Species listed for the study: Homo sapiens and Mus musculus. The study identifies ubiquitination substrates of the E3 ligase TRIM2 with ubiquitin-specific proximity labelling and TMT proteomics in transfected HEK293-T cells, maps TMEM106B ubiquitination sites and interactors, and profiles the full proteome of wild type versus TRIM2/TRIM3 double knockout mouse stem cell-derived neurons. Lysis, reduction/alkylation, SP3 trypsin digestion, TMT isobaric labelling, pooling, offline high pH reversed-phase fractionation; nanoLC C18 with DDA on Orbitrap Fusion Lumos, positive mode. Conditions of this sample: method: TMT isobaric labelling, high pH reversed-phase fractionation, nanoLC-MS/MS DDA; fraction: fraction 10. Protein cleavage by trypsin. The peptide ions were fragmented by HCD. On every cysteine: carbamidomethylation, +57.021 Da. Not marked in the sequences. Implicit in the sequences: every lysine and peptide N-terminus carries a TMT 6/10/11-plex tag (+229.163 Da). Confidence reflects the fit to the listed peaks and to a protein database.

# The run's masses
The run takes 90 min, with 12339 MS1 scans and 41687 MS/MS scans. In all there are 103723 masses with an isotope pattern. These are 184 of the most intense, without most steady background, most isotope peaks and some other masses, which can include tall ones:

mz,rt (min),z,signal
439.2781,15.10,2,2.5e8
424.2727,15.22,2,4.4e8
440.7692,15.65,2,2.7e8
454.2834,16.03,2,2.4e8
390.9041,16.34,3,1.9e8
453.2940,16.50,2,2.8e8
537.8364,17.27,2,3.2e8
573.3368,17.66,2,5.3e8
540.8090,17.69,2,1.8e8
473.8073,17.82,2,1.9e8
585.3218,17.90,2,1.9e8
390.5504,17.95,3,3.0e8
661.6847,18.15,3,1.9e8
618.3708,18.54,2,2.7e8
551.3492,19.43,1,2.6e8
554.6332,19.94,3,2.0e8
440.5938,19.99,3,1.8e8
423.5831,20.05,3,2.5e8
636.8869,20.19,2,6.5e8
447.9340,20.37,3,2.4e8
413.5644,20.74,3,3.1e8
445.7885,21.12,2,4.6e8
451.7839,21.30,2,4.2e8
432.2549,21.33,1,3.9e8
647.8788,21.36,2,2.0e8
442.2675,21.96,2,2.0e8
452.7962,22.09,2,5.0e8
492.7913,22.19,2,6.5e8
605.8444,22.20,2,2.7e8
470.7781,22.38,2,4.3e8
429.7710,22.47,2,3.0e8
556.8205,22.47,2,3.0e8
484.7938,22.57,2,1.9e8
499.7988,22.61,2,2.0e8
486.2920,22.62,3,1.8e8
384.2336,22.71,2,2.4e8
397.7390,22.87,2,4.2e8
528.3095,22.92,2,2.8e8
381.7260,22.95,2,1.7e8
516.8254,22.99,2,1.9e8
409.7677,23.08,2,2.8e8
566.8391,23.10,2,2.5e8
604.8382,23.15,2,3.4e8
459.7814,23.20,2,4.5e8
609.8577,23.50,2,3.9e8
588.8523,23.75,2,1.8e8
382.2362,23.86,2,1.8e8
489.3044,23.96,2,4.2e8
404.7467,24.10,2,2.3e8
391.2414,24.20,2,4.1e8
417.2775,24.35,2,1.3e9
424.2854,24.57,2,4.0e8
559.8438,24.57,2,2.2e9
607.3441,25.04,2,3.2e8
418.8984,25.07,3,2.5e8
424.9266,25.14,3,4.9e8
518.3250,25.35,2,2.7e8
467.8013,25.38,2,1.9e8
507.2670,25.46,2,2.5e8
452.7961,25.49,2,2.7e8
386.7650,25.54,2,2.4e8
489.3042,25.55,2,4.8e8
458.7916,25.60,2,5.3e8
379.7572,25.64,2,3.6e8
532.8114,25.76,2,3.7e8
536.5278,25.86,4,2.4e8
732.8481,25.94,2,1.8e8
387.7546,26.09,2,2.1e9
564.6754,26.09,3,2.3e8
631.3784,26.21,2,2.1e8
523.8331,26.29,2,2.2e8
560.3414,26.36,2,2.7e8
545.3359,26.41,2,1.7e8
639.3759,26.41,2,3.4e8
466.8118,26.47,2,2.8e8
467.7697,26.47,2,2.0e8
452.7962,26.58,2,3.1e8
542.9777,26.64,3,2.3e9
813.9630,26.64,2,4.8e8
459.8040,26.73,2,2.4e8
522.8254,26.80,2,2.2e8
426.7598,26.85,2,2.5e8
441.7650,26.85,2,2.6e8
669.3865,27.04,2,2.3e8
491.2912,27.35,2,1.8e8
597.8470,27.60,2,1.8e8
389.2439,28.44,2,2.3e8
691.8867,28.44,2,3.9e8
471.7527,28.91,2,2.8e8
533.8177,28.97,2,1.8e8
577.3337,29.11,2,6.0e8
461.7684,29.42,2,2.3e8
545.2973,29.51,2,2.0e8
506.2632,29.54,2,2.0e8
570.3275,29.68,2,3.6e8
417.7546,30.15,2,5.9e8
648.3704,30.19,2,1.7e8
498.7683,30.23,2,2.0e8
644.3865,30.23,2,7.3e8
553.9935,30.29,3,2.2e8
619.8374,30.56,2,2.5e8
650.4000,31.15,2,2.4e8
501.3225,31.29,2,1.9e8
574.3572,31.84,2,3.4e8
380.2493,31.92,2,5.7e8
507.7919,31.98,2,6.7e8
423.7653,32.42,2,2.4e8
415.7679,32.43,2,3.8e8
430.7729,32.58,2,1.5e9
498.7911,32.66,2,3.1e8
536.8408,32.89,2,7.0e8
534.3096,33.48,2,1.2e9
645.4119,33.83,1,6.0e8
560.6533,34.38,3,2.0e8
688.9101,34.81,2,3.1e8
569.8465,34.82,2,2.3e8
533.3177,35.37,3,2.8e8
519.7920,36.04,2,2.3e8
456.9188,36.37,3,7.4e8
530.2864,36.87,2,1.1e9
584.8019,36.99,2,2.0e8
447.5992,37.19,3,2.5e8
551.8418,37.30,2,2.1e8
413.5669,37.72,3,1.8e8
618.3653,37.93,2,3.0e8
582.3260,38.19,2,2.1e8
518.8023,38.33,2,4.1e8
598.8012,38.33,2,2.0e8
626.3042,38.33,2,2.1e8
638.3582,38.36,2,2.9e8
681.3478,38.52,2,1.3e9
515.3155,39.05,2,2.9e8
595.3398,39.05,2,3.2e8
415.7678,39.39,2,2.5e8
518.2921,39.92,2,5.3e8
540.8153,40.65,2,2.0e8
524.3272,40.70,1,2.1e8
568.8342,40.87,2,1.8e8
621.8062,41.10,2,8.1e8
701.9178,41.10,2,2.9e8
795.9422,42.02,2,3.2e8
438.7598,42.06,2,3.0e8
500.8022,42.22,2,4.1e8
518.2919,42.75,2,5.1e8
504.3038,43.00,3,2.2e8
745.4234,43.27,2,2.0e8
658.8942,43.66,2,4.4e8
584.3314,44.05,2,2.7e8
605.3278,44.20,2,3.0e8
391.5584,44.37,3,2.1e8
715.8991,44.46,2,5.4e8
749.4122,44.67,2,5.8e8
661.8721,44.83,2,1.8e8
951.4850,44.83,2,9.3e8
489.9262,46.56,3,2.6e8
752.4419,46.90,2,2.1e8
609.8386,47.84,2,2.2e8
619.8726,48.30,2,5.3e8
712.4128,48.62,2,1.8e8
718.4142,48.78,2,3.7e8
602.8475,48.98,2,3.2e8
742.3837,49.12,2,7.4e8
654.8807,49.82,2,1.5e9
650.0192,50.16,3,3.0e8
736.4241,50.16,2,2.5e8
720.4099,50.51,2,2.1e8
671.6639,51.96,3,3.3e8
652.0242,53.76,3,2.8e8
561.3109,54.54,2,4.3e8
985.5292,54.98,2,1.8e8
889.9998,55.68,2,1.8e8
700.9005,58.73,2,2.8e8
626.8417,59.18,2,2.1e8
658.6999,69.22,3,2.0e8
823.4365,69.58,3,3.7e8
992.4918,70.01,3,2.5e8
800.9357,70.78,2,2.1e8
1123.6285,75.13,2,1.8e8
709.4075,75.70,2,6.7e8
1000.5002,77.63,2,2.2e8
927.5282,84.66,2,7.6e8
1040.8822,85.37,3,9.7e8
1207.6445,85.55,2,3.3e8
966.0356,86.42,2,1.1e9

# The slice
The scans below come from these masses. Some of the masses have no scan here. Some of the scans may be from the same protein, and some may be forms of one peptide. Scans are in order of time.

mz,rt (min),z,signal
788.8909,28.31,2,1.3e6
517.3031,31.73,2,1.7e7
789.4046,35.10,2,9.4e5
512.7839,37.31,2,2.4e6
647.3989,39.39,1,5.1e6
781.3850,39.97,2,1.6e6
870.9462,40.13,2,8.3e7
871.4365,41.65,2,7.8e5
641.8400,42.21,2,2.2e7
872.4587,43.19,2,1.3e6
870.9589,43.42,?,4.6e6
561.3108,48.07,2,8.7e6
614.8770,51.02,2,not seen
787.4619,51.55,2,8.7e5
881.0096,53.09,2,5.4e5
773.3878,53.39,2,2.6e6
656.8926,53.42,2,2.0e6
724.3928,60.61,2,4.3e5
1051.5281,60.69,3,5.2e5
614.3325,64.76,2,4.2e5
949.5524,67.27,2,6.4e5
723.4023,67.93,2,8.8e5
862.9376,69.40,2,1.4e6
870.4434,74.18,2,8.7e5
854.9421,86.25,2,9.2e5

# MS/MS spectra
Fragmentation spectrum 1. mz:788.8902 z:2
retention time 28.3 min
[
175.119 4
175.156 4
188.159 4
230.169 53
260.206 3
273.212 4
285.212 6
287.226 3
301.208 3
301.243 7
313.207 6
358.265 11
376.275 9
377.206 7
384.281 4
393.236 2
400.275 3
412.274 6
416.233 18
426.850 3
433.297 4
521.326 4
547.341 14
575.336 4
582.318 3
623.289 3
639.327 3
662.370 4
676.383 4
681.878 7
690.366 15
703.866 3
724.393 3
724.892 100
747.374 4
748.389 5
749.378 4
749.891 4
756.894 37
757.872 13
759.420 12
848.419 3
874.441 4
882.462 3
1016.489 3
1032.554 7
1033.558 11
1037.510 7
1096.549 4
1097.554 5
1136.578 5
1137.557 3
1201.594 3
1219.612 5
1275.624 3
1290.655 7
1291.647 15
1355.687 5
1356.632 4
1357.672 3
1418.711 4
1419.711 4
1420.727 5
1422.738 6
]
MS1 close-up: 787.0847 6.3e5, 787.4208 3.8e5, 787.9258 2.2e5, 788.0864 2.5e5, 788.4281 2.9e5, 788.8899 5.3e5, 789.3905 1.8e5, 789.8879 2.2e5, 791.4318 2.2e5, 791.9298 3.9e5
Fragment annotation:
y1	376.275
y2	433.297
y3	547.341
y4	676.383
b1	377.206
y1-H2O	358.265
y5-CH4SO	759.420
y6-CH4SO	874.441
y7-CH4SO	1037.510
y8-CH4SO	1136.578
b2-CH4SO	412.274
b3-CH4SO	575.336
b4-CH4SO	690.366
parent-CH4SO++	756.894
cleaved tag	230.169
What it could be:
  M[Oxidation]VYDM[Oxidation]ENGK [very likely]

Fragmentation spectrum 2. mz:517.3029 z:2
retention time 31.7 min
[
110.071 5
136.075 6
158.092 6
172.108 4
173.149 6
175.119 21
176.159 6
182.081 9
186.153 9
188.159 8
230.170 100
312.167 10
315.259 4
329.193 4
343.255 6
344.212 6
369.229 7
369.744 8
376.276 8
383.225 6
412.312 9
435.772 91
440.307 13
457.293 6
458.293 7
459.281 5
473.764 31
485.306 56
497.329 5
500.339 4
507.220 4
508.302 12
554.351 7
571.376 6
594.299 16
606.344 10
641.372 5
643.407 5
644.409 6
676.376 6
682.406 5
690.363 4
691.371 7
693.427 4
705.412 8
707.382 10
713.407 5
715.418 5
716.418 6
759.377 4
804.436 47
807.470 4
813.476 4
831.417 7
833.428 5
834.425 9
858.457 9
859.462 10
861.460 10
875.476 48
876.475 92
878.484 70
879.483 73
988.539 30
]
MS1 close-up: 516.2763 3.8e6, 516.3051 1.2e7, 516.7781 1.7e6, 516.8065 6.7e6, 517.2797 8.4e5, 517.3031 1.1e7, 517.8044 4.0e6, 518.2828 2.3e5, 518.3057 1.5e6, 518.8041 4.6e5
Fragment annotation:
y1	175.119
y3	329.193
y6	676.376
b3	606.344
b4	705.412
y1-NH3	158.092
y3-NH3	312.167
parent-H2O++	508.302
cleaved tag	230.170
What it could be:
  QTFVPGR [likely]

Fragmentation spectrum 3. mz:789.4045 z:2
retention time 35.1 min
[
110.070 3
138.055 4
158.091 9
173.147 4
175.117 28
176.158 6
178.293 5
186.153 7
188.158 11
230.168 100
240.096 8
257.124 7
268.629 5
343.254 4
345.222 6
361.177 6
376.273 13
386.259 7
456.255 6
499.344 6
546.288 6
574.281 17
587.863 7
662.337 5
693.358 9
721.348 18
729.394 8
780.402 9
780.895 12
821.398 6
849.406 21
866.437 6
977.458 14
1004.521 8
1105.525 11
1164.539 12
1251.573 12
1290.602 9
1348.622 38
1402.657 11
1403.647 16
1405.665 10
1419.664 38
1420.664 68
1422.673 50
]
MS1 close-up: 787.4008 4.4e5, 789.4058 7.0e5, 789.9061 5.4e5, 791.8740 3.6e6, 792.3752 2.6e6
Fragment annotation:
y1	175.117
y3	345.222
y6	729.394
y8	1004.521
y9	1164.539
y10	1251.573
b3	574.281
b4	721.348
b5	849.406
b6	977.458
b7	1105.525
b9	1290.602
y1-NH3	158.091
y4-NH3	456.255
a2	386.259
a3	546.288
a4	693.358
parent-H2O++	780.402
parent-NH3++	780.895
cleaved tag	230.168
What it could be:
  PSCFQQQQGLR [near certain]

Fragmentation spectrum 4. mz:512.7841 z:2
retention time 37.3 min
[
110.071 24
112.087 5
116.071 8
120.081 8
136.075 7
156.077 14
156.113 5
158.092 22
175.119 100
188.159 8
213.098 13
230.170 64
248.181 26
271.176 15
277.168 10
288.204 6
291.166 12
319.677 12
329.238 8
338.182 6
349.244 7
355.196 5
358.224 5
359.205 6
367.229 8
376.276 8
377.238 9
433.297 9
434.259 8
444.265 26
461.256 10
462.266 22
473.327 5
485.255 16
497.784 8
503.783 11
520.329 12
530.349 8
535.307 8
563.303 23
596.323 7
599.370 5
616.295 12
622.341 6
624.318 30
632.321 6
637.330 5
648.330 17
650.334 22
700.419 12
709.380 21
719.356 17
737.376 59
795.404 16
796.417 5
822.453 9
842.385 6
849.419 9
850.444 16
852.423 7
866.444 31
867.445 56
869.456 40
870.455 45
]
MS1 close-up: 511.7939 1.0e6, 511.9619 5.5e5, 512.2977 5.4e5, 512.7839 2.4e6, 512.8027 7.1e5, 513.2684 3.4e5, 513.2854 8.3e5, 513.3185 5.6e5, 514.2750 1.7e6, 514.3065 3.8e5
Fragment annotation:
y1	175.119
y2	288.204
y4	462.266
y6	648.330
b1	377.238
b2	434.259
b3	563.303
b4	650.334
b6	850.444
y1-NH3	158.092
y2-NH3	271.176
b4-H2O	632.321
b5-H2O	719.356
a1	349.244
a3	535.307
a4	622.341
a6	822.453
parent-H2O++	503.783
immonium R-NH3	112.087
immonium F	120.081
cleaved tag	230.170
What it could be:
  FGESSLR [likely]

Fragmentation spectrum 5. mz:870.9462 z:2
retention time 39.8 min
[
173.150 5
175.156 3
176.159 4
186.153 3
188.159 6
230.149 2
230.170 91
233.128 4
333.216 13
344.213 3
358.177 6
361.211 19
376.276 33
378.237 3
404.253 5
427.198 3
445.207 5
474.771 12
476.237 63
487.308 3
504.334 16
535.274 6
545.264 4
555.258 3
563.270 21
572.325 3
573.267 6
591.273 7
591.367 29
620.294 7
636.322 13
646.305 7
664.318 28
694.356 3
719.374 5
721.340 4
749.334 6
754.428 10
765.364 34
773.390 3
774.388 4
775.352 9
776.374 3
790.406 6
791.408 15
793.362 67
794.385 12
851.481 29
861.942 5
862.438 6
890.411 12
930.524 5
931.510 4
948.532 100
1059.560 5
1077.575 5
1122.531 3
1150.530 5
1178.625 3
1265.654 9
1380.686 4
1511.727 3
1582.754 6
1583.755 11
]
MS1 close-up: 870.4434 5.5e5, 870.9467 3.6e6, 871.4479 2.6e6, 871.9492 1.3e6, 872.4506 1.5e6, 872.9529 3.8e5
Fragment annotation:
y1	376.276
y2	504.334
y3	591.367
y4	754.428
y5	851.481
y6	948.532
y6++	474.771
y7	1077.575
y8	1178.625
y9	1265.654
y10	1380.686
b1	361.211
b2	476.237
b3	563.270
b4	664.318
b5	793.362
b6	890.411
b8	1150.530
y2-NH3	487.308
y6-H2O	930.524
y6-NH3	931.510
y7-H2O	1059.560
b3-H2O	545.264
b4-H2O	646.305
b5-H2O	775.352
a1	333.216
a3	535.274
a4	636.322
a5	765.364
a8	1122.531
parent-H2O++	861.942
parent-NH3++	862.438
internal PPY	358.177
internal PPYS	445.207
internal PPYSQ	573.267
cleaved tag	230.170
What it could be:
  MDSTEPPYSQK [near certain]

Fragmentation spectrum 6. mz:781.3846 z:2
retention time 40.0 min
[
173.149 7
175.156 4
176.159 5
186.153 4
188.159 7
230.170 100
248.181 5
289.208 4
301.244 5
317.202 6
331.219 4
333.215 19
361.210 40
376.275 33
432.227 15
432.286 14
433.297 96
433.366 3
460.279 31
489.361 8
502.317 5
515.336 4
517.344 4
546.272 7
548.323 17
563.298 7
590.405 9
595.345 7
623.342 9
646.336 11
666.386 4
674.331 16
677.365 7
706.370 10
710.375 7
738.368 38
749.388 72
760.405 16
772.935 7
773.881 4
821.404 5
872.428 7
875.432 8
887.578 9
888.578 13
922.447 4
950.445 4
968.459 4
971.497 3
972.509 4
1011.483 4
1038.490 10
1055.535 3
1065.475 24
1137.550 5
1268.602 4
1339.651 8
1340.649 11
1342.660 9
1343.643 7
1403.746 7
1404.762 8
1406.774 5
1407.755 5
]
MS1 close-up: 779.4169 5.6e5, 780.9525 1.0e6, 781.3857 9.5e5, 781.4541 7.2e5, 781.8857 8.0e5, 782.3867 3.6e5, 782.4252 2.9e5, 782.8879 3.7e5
Fragment annotation:
y1	376.275
y2	433.297
y3	548.323
y4	677.365
b1	361.210
b2	460.279
b3	623.342
b4	738.368
y5-CH4SO	760.405
y6-CH4SO	875.432
y7-CH4SO	1038.490
b5-CH4SO	821.404
b6-CH4SO	950.445
b7-CH4SO	1065.475
a1	333.215
a2	432.286
a3	595.345
a4	710.375
parent-CH4SO++	749.388
cleaved tag	230.170
What it could be:
  MVYDM[Oxidation]EN[Deamidated]GK [near certain]

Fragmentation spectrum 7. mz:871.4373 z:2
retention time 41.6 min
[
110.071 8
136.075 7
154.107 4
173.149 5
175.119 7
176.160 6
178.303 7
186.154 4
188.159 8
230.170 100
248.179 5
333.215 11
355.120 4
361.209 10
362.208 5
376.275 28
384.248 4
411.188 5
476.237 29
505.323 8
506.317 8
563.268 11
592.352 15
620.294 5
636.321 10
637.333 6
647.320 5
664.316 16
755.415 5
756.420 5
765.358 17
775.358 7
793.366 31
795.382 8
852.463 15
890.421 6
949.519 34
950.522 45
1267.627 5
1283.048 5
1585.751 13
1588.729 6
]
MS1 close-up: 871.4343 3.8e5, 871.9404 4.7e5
Against scan 5, this peptide measures about 0.98 Da heavier. Recurring here: that scan's b1, b2, b3, b4, b5, b6 and y1. Moved by the same mass: scan 5's y2 to 505.323, y3 to 592.352, y4 to 755.415, y5 to 852.463, y6 to 949.519.
Fragment annotation:
y1	376.275
y2	505.323
y3	592.352
y4	755.415
y5	852.463
y6	949.519
b1	361.209
b2	476.237
b3	563.268
b4	664.316
b5	793.366
b6	890.421
b5-H2O	775.358
a1	333.215
a4	636.321
immonium Y	136.075
cleaved tag	230.170
What it could be:
  MDSTEPPYSQ[Deamidated]K [near certain]

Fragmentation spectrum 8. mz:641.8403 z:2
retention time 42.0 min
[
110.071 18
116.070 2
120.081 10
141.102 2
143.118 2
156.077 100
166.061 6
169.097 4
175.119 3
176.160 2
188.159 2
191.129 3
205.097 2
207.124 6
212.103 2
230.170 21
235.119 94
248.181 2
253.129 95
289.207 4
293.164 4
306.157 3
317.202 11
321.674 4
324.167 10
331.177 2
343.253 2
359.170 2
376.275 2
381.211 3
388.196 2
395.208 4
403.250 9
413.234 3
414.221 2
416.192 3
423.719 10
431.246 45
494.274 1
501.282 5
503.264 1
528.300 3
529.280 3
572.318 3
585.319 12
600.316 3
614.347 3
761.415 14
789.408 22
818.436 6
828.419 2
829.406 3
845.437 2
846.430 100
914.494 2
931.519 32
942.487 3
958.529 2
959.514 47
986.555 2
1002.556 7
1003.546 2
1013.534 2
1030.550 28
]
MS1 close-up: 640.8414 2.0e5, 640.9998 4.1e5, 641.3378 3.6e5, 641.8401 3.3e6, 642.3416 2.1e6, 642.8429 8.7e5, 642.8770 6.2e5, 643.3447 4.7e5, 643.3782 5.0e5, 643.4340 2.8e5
Fragment annotation:
y1	156.077
y2	253.129
y3	324.167
y5	494.274
b1	317.202
b2	431.246
b3	528.300
b4	585.319
b6	789.408
b7	846.430
b8	959.514
b9	1030.550
y2-H2O	235.119
y3-H2O	306.157
b2-H2O	413.234
b2-NH3	414.221
b7-H2O	828.419
b7-NH3	829.406
b8-NH3	942.487
b9-NH3	1013.534
a1	289.207
a2	403.250
a6	761.415
a7	818.436
a8	931.519
a9	1002.556
internal AP-CO	141.102
internal AP	169.097
internal GF	205.097
internal NP	212.103
internal PGGF	359.170
internal PGGFG	416.192
internal PGGFGI	529.280
immonium H	110.071
immonium F	120.081
cleaved tag	230.170
What it could be:
  SNPGGFGIAPH [near certain]

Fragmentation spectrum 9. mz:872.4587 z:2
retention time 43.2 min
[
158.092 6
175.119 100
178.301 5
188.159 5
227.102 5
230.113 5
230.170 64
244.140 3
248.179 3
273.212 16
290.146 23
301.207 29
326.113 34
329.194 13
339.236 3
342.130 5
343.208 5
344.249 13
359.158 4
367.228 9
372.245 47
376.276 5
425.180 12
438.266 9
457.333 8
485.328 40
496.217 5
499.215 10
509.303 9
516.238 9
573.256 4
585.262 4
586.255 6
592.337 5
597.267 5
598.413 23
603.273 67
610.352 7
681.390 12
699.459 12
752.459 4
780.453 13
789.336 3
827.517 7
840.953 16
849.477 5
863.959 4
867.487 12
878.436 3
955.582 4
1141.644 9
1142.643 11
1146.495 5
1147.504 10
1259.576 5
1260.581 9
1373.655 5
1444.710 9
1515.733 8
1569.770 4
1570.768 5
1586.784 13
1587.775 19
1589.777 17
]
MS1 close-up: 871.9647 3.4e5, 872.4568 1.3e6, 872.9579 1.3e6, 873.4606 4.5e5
Fragment annotation:
y1	175.119
y2	290.146
y4	516.238
y5	603.273
y7	789.336
y10	1146.495
y11	1259.576
b1	301.207
b2	372.245
b3	485.328
b4	598.413
b5	699.459
b6	827.517
b7	955.582
b9	1141.644
y1-NH3	158.092
y4-NH3	499.215
y5-H2O	585.262
a1	273.212
a2	344.249
a3	457.333
internal PE	227.102
internal TQ	230.113
internal PED	342.130
cleaved tag	230.170
b9 isotope	1142.643
What it could be:
  AALLTQQADSPEDR [near certain]

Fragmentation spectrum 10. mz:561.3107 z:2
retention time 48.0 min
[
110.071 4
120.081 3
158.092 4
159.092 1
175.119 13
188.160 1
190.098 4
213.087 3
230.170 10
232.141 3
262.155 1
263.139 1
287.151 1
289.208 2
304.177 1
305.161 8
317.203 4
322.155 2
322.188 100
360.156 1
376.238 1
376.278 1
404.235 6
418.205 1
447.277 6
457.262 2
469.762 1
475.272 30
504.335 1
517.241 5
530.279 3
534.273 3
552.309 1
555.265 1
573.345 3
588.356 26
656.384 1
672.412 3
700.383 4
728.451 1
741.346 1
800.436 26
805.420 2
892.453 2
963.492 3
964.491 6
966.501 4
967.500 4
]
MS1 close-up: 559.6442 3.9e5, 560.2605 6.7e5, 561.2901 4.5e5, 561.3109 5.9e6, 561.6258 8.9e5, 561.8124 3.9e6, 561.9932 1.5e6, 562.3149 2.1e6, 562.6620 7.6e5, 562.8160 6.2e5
Fragment annotation:
y1	175.119
y2	322.188
y4	534.273
y7	805.420
b1	317.203
b2	404.235
b3	475.272
b4	588.356
b6	800.436
y1-NH3	158.092
y2-H2O	304.177
y2-NH3	305.161
y4-NH3	517.241
y6-H2O	700.383
b3-H2O	457.262
a1	289.208
a2	376.238
a3	447.277
parent-H2O++	552.309
internal PD	213.087
internal PDF	360.156
immonium F	120.081
cleaved tag	230.170
What it could be:
  SSAIPDFR [near certain]

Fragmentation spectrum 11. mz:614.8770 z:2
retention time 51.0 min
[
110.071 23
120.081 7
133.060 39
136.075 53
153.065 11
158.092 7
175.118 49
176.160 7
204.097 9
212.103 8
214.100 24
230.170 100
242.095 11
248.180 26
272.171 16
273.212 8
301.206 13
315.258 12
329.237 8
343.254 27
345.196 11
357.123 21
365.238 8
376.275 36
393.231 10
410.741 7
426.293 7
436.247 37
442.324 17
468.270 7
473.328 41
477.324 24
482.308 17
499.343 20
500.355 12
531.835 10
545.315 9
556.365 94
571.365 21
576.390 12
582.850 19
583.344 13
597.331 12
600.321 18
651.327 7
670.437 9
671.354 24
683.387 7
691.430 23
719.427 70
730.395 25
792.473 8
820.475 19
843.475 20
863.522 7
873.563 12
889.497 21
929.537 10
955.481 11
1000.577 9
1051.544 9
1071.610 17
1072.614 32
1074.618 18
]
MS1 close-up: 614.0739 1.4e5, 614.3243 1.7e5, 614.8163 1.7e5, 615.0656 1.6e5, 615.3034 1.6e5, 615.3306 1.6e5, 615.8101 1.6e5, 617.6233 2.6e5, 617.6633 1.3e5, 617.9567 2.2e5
Fragment annotation: no ion series assigned
What it could be: no confident match

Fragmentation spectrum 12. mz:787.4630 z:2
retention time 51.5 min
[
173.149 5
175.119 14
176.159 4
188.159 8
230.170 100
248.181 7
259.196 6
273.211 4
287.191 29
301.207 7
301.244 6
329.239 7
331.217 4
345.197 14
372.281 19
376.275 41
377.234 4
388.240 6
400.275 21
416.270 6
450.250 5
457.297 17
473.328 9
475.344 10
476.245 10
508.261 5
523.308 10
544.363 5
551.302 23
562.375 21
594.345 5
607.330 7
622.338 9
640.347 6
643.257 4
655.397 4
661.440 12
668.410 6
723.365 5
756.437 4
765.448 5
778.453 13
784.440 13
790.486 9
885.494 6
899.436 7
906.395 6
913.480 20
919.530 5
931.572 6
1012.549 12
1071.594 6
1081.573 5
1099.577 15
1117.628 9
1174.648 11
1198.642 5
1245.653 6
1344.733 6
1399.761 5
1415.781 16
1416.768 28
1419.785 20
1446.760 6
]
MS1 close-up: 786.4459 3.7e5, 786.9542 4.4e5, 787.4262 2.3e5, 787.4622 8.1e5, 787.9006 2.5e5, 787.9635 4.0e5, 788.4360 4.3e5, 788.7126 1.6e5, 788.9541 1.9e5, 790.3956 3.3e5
Fragment annotation:
y1	376.275
y2	475.344
y3	562.375
y4	661.440
y5	790.486
y6	919.530
y8	1117.628
y9	1174.648
b1	287.191
b2	400.275
b3	457.297
b5	655.397
b6	784.440
b7	913.480
b8	1012.549
b9	1099.577
b10	1198.642
y3-H2O	544.363
b9-H2O	1081.573
a1	259.196
a2	372.281
parent-H2O++	778.453
cleaved tag	230.170
What it could be:
  GLGPTEEVSVK [near certain]

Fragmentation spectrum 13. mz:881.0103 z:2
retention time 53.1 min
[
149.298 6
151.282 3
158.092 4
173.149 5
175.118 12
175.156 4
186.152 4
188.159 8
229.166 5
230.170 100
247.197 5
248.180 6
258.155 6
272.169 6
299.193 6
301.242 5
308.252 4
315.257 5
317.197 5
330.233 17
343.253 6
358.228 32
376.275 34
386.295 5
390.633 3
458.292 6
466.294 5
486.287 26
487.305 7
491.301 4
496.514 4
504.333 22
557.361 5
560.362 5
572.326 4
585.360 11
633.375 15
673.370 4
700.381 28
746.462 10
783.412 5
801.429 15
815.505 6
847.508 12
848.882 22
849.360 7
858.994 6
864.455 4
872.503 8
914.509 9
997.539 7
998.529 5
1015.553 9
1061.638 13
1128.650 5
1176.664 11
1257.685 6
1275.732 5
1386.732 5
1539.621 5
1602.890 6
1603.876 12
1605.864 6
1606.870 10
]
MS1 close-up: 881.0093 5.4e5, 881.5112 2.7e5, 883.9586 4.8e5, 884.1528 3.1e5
Fragment annotation:
y1	376.275
y2	504.333
y3	633.375
y4	746.462
y5	847.508
y7	1061.638
y8	1176.664
y9	1275.732
b1	358.228
b2	486.287
b3	585.360
b4	700.381
b5	801.429
b6	914.509
b7	1015.553
b8	1128.650
b9	1257.685
y2-NH3	487.305
b5-H2O	783.412
b7-NH3	998.529
a1	330.233
a2	458.292
a3	557.361
parent-NH3++	872.503
cleaved tag	230.170
What it could be:
  QQVDTLTLEQK [near certain]

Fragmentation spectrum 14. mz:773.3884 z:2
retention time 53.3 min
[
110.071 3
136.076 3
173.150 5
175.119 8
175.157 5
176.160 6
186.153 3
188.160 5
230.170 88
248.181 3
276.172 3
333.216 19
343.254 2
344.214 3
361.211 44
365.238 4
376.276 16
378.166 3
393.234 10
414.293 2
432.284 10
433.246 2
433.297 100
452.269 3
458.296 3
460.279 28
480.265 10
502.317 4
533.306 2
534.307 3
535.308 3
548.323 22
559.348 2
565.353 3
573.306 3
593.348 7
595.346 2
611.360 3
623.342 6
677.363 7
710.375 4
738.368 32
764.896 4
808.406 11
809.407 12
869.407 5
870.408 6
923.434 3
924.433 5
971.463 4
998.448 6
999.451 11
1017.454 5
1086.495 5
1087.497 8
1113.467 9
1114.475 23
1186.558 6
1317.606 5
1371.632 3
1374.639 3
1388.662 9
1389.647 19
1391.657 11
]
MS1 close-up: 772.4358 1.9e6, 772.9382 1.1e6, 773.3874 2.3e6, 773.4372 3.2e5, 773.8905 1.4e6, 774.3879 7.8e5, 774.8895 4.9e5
Against scan 6, the neutral mass is about 15.99 Da lighter. Shared peaks include scan 6's b1, b2, b3, b4, y1, y2, y3 and y4.
Fragment annotation:
y1	376.276
y2	433.297
y3	548.323
y4	677.363
y5	808.406
y6	923.434
y7	1086.495
b1	361.211
b2	460.279
b3	623.342
b4	738.368
b5	869.407
b6	998.448
b7	1113.467
a1	333.216
a2	432.284
a3	595.346
a4	710.375
internal VYD	378.166
immonium Y	136.076
cleaved tag	230.170
What it could be:
  MVYDMEN[Deamidated]GK [near certain]

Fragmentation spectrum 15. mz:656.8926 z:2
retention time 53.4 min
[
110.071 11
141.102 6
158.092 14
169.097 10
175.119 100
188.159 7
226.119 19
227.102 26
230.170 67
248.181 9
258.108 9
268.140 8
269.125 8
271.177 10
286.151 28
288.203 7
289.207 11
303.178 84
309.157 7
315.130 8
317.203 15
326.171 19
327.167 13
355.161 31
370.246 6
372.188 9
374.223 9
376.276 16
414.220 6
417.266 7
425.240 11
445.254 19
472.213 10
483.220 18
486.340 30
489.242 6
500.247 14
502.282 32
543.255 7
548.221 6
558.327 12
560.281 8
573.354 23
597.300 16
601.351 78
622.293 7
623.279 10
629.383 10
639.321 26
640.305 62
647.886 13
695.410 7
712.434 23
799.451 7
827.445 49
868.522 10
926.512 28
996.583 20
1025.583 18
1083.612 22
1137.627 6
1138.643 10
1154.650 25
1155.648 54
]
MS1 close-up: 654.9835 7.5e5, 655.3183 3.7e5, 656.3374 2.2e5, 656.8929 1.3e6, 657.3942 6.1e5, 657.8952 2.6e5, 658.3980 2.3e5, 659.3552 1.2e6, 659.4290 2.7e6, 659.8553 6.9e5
Fragment annotation:
y1	175.119
y2	288.203
y4	486.340
y6	712.434
y8	868.522
y10	996.583
b1	317.203
b2	374.223
b4	502.282
b5	601.351
b7	827.445
b8	926.512
b9	1025.583
y1-NH3	158.092
y2-NH3	271.177
y3-NH3	370.246
y6-NH3	695.410
a1	289.207
a3	417.266
a5	573.354
a7	799.451
parent-H2O++	647.886
internal VPE	326.171
internal VPEV	425.240
cleaved tag	230.170
What it could be:
  SGAGVPEVVLR [near certain]

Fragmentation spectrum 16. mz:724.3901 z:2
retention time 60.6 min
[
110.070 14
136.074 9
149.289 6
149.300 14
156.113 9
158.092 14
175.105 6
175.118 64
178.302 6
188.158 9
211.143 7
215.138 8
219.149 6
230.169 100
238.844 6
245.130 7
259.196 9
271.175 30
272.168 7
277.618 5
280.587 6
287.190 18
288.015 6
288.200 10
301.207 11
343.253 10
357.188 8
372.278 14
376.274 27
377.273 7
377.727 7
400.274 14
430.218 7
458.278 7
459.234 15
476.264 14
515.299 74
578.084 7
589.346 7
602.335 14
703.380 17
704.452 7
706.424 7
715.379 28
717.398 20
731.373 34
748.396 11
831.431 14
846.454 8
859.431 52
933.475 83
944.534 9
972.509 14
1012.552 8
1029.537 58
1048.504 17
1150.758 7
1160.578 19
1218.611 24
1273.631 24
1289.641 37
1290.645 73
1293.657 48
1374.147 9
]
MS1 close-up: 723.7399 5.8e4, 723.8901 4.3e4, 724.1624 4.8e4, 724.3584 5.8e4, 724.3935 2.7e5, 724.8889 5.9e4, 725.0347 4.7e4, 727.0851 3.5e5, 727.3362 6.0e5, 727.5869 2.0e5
Fragment annotation:
y1	175.118
y2	288.200
y4	476.264
y5	589.346
y6	717.398
y7	846.454
y8	933.475
y9	1048.504
b1	287.190
b2	400.274
b3	515.299
b4	602.335
b5	731.373
b6	859.431
b7	972.509
b8	1029.537
b9	1160.578
y1-NH3	158.092
y2-NH3	271.175
y4-NH3	459.234
a1	259.196
a2	372.278
a5	703.380
a6	831.431
parent-H2O++	715.379
internal ML	245.130
cleaved tag	230.169
What it could be:
  GLDSEQLGMLR [near certain]

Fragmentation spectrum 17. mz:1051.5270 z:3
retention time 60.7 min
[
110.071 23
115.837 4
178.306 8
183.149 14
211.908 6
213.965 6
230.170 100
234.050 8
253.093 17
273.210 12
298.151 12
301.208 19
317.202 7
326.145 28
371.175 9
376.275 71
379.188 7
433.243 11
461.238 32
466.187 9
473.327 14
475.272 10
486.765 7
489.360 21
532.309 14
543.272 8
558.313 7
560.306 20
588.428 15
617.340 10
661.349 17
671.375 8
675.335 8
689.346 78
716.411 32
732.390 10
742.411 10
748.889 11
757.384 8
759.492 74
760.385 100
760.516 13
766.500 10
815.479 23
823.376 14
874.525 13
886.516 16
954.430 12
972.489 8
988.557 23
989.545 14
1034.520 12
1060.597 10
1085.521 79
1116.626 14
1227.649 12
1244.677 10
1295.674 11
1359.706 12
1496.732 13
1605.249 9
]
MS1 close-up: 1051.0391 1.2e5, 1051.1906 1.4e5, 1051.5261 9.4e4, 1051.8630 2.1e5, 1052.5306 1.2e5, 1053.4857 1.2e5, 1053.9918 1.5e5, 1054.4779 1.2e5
Fragment annotation:
y1	376.275
y2	489.360
y3	588.428
y5	759.492
y6	874.525
y8	988.557
y10	1116.626
y11	1244.677
y12	1359.706
y13++	748.889
b1	301.208
b2	461.238
b3	560.306
b4	689.346
b5	760.385
b9	1085.521
b11	1295.674
y11-NH3	1227.649
a1	273.210
a2	433.243
a3	532.309
a4	661.349
a5	732.390
internal HD	253.093
internal PGGN	326.145
internal PIC	371.175
immonium H	110.071
cleaved tag	230.170
What it could be:
  ACVEAPGGNPICSLHDQGAGGN[Deamidated]GNVLK with an M+1 precursor [very likely]

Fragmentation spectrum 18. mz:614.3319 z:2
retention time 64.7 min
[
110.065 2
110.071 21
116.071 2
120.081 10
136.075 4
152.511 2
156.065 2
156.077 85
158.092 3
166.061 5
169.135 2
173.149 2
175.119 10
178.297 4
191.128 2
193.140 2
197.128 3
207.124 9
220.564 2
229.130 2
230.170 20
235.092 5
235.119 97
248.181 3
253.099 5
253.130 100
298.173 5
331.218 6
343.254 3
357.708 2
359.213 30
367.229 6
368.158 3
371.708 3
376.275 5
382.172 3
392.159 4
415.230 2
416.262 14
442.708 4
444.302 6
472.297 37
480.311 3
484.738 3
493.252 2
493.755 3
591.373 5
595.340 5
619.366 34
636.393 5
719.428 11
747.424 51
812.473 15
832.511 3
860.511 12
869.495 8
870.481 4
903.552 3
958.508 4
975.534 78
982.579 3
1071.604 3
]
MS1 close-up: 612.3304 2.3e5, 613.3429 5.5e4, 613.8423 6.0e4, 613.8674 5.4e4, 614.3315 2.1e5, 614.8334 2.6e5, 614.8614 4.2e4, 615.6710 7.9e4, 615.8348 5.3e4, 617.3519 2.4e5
Fragment annotation:
y1	156.077
y2	253.130
y3	368.158
b1	359.213
b2	472.297
b3	619.366
b4	747.424
b5	860.511
b6	975.534
y2-H2O	235.119
b6-NH3	958.508
a1	331.218
a2	444.302
a3	591.373
a4	719.428
a5	832.511
immonium H	110.071
immonium F	120.081
cleaved tag	230.170
What it could be:
  ELFQIDPH [near certain]

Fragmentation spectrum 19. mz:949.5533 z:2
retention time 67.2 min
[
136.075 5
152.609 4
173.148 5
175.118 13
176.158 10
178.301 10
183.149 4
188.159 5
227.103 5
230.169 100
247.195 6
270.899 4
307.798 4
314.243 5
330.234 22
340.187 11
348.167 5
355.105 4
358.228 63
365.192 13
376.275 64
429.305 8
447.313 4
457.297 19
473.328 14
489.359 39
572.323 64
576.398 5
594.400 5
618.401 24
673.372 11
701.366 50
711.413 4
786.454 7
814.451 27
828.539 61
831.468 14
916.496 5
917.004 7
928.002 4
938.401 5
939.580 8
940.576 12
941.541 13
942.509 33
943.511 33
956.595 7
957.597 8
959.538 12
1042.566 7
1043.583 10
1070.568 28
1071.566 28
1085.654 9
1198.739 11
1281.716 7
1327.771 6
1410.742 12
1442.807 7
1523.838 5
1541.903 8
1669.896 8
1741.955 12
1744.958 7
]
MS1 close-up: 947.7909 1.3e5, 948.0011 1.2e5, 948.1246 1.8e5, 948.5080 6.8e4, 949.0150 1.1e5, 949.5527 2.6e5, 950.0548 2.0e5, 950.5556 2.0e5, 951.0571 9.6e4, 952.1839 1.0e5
Fragment annotation:
y1	376.275
y2	489.359
y3	618.401
y5	828.539
y6	956.595
b1	358.228
b2	457.297
b3	572.323
b4	701.366
b5	814.451
b6	942.509
b7	1070.568
y11-NH3	1523.838
a1	330.234
a2	429.305
a4	673.372
a5	786.454
a7	1042.566
internal PLE	340.187
cleaved tag	230.169
b6 isotope	943.511
y6 isotope	957.597
b7 isotope	1071.566
What it could be:
  QVDELQQPLELK [near certain]

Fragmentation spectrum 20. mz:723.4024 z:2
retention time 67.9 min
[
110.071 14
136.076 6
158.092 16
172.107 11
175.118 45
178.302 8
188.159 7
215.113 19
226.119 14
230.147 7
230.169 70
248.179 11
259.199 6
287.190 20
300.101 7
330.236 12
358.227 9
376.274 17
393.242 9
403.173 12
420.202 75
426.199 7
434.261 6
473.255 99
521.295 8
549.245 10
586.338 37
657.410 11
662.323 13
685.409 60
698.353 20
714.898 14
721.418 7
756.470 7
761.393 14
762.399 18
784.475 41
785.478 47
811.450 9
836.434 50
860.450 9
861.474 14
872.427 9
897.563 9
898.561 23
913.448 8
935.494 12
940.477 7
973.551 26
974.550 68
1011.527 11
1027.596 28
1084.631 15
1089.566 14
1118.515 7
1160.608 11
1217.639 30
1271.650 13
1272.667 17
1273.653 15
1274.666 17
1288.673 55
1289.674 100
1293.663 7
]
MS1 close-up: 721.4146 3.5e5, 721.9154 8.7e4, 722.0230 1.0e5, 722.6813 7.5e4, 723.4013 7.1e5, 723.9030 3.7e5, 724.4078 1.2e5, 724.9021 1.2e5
Fragment annotation:
y1	175.118
y4	420.202
y5	549.245
y6	662.323
y7	761.393
y8	860.450
y9	973.551
b1	287.190
b2	358.227
b3	473.255
b4	586.338
b5	685.409
b6	784.475
b7	897.563
y1-NH3	158.092
y2-NH3	215.113
y4-NH3	403.173
a1	259.199
a2	330.236
a5	657.410
parent-NH3++	714.898
cleaved tag	230.169
What it could be:
  GADLVVIEGMGR [near certain]
Probable second peptide in the scan: GFSLSDVPQAEISGEHLR, charge 3, m/z 724.38; its peaks: b2 434.261, b3 521.295, y6 698.353, b6 836.434, y8 940.477, b9 1160.608

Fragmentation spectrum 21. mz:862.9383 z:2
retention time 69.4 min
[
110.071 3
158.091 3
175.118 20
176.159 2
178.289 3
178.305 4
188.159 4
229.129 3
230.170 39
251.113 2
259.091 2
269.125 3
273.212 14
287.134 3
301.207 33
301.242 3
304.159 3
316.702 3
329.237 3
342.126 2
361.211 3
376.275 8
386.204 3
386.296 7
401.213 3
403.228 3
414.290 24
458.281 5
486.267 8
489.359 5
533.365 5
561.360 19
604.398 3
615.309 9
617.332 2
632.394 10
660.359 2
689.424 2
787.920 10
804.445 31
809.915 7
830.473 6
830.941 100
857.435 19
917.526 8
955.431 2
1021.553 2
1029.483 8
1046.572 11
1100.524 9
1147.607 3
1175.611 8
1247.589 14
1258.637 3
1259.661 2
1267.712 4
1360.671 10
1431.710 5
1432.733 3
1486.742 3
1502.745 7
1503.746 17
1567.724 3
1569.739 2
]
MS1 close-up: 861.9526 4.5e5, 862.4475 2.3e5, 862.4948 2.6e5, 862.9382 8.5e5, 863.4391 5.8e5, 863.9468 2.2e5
Fragment annotation:
y1	175.118
y2	304.159
y3	403.228
b1	301.207
b2	414.290
b3	561.360
b4	632.394
b5	689.424
b6	804.445
b7	917.526
b8	1046.572
b9	1175.611
y1-NH3	158.091
y2-NH3	287.134
y3-NH3	386.204
y4-CH4SO	486.267
y5-CH4SO	615.309
y7-CH4SO	857.435
y9-CH4SO	1029.483
y10-CH4SO	1100.524
y11-CH4SO	1247.589
y12-CH4SO	1360.671
a1	273.212
a2	386.296
a3	533.365
a4	604.398
parent-CH4SO++	830.941
cleaved tag	230.170
What it could be:
  ALFAGDIEEM[Oxidation]VER [near certain]

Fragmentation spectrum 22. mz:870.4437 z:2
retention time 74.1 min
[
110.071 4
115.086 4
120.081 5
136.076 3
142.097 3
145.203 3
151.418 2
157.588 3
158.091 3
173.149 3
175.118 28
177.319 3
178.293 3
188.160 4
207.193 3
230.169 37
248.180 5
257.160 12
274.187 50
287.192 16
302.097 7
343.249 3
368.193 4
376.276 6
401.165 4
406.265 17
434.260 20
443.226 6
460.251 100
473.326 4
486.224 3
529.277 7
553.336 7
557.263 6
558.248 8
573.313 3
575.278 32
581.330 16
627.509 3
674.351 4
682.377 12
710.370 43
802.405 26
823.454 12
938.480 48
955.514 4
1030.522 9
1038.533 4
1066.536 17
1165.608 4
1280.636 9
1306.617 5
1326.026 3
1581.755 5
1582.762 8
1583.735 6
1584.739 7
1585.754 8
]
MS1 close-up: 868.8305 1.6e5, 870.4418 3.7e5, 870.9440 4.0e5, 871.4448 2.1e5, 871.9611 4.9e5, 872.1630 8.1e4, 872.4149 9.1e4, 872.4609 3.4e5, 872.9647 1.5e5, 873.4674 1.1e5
Fragment annotation:
y1	175.118
y2	274.187
y4	460.251
y5	575.278
y6	674.351
y7	802.405
y9	1030.522
y11	1306.617
b1	287.192
b2	434.260
b3	581.330
b4	710.370
b5	823.454
b6	938.480
b7	1066.536
b8	1165.608
b9	1280.636
y1-NH3	158.091
y2-NH3	257.160
y4-NH3	443.226
y5-H2O	557.263
y5-NH3	558.248
a2	406.265
a3	553.336
a4	682.377
internal N[Deamidated]GE	302.097
internal VN[Deamidated]GE	401.165
immonium F	120.081
cleaved tag	230.169
What it could be:
  GFFEIDQVN[Deamidated]GEVR [near certain]

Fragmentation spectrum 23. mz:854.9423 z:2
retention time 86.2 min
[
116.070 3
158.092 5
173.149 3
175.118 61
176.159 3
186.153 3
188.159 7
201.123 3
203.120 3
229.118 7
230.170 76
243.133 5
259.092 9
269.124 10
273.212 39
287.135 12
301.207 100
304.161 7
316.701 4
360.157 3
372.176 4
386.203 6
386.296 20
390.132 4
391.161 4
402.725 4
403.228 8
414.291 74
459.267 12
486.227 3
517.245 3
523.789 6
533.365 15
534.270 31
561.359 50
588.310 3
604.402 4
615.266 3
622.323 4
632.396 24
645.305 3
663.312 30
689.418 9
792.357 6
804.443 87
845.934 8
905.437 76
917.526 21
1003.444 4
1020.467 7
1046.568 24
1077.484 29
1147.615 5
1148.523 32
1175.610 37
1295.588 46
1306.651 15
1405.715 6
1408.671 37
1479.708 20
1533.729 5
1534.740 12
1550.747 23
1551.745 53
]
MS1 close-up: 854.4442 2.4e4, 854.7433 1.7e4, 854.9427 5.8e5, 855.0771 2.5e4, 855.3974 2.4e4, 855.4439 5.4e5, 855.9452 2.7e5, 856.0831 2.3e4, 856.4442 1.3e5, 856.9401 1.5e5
Against scan 21, this peptide measures about 15.99 Da lighter. Recurring here: scan 21's b5, b6, b7, b8, b9, y1, y2 and y3.
Fragment annotation:
y1	175.118
y2	304.161
y3	403.228
y4	534.270
y5	663.312
y6	792.357
y7	905.437
y8	1020.467
y9	1077.484
y10	1148.523
y11	1295.588
y12	1408.671
b1	301.207
b2	414.291
b3	561.359
b4	632.396
b5	689.418
b6	804.443
b7	917.526
b8	1046.568
b9	1175.610
b10	1306.651
b11	1405.715
y1-NH3	158.092
y2-NH3	287.135
y3-NH3	386.203
y4-NH3	517.245
y5-H2O	645.305
y8-NH3	1003.444
a1	273.212
a2	386.296
a3	533.365
a4	604.402
a9	1147.615
parent-H2O++	845.934
internal DI-CO	201.123
internal DI	229.118
internal IE	243.133
internal EE	259.092
internal EMV	360.157
internal IEE	372.176
internal EEM	390.132
internal FAGD	391.161
cleaved tag	230.170
What it could be:
  ALFAGDIEEMVER [near certain]

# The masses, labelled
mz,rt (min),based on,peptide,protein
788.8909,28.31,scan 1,M[Oxidation]VYDM[Oxidation]ENGK,Ncstn
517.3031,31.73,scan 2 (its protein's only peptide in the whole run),QTFVPGR (uncertain),"Tmem74b, if the peptide is right (rests on one peptide)"
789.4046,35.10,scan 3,PSCFQQQQGLR,Pfas
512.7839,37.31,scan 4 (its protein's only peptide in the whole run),FGESSLR (uncertain),"Rnf149 (or a close relative), if the peptide is right (rests on one peptide)"
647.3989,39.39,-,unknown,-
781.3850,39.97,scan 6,MVYDM[Oxidation]EN[Deamidated]GK,Ncstn
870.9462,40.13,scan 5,MDSTEPPYSQK,Eef1a1 (or a close relative)
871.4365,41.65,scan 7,MDSTEPPYSQ[Deamidated]K,Eef1a1 (or a close relative)
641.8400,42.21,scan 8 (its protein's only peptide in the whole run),SNPGGFGIAPH,Cenpv (rests on one peptide)
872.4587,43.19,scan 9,AALLTQQADSPEDR,Elac2
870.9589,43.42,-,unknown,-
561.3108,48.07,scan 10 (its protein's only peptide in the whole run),SSAIPDFR,Agfg1 (rests on one peptide)
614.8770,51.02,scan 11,unknown,-
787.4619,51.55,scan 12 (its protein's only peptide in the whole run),GLGPTEEVSVK,Rapgef6 (rests on one peptide)
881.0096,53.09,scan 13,QQVDTLTLEQK,Fbxo38
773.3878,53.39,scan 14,MVYDMEN[Deamidated]GK,Ncstn
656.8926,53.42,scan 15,SGAGVPEVVLR,Ncstn
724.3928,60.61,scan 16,GLDSEQLGMLR,Stat2
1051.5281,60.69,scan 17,ACVEAPGGNPICSLHDQGAGGN[Deamidated]GNVLK with an M+1 precursor,Pfas
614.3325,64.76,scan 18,ELFQIDPH,Pcdh19
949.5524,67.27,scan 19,QVDELQQPLELK,Stat2
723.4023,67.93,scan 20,GADLVVIEGMGR,Pank4
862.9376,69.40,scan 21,ALFAGDIEEM[Oxidation]VER,Elac2
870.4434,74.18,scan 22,GFFEIDQVN[Deamidated]GEVR,Pcdh19
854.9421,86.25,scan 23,ALFAGDIEEMVER,Elac2

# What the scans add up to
- Scans 1, 6, 14 and 15: 2 peptides of Nicastrin (Ncstn, P57716). These scans cover residues 342-350 and 403-413 of its 708 residues.
- Scans 3 and 17: 2 peptides of Phosphoribosylformylglycinamidine synthase (Pfas, Q5SUR0). These scans cover residues 292-302 and 501-527 of its 1337 residues.
- Scans 9, 21 and 23: 2 peptides of Zinc phosphodiesterase ELAC protein 2 (Elac2, Q80Y81). These scans cover residues 765-777 and 788-801 of its 831 residues.
- Scans 16 and 19: 2 peptides of Signal transducer and activator of transcription 2 (Stat2, Q9WVL2). These scans cover residues 510-520 and 701-712 of its 923 residues.
- Scans 18 and 22: 2 peptides of Protocadherin-19 (Pcdh19, Q80TF3). These scans cover residues 287-294 and 613-625 of its 1145 residues.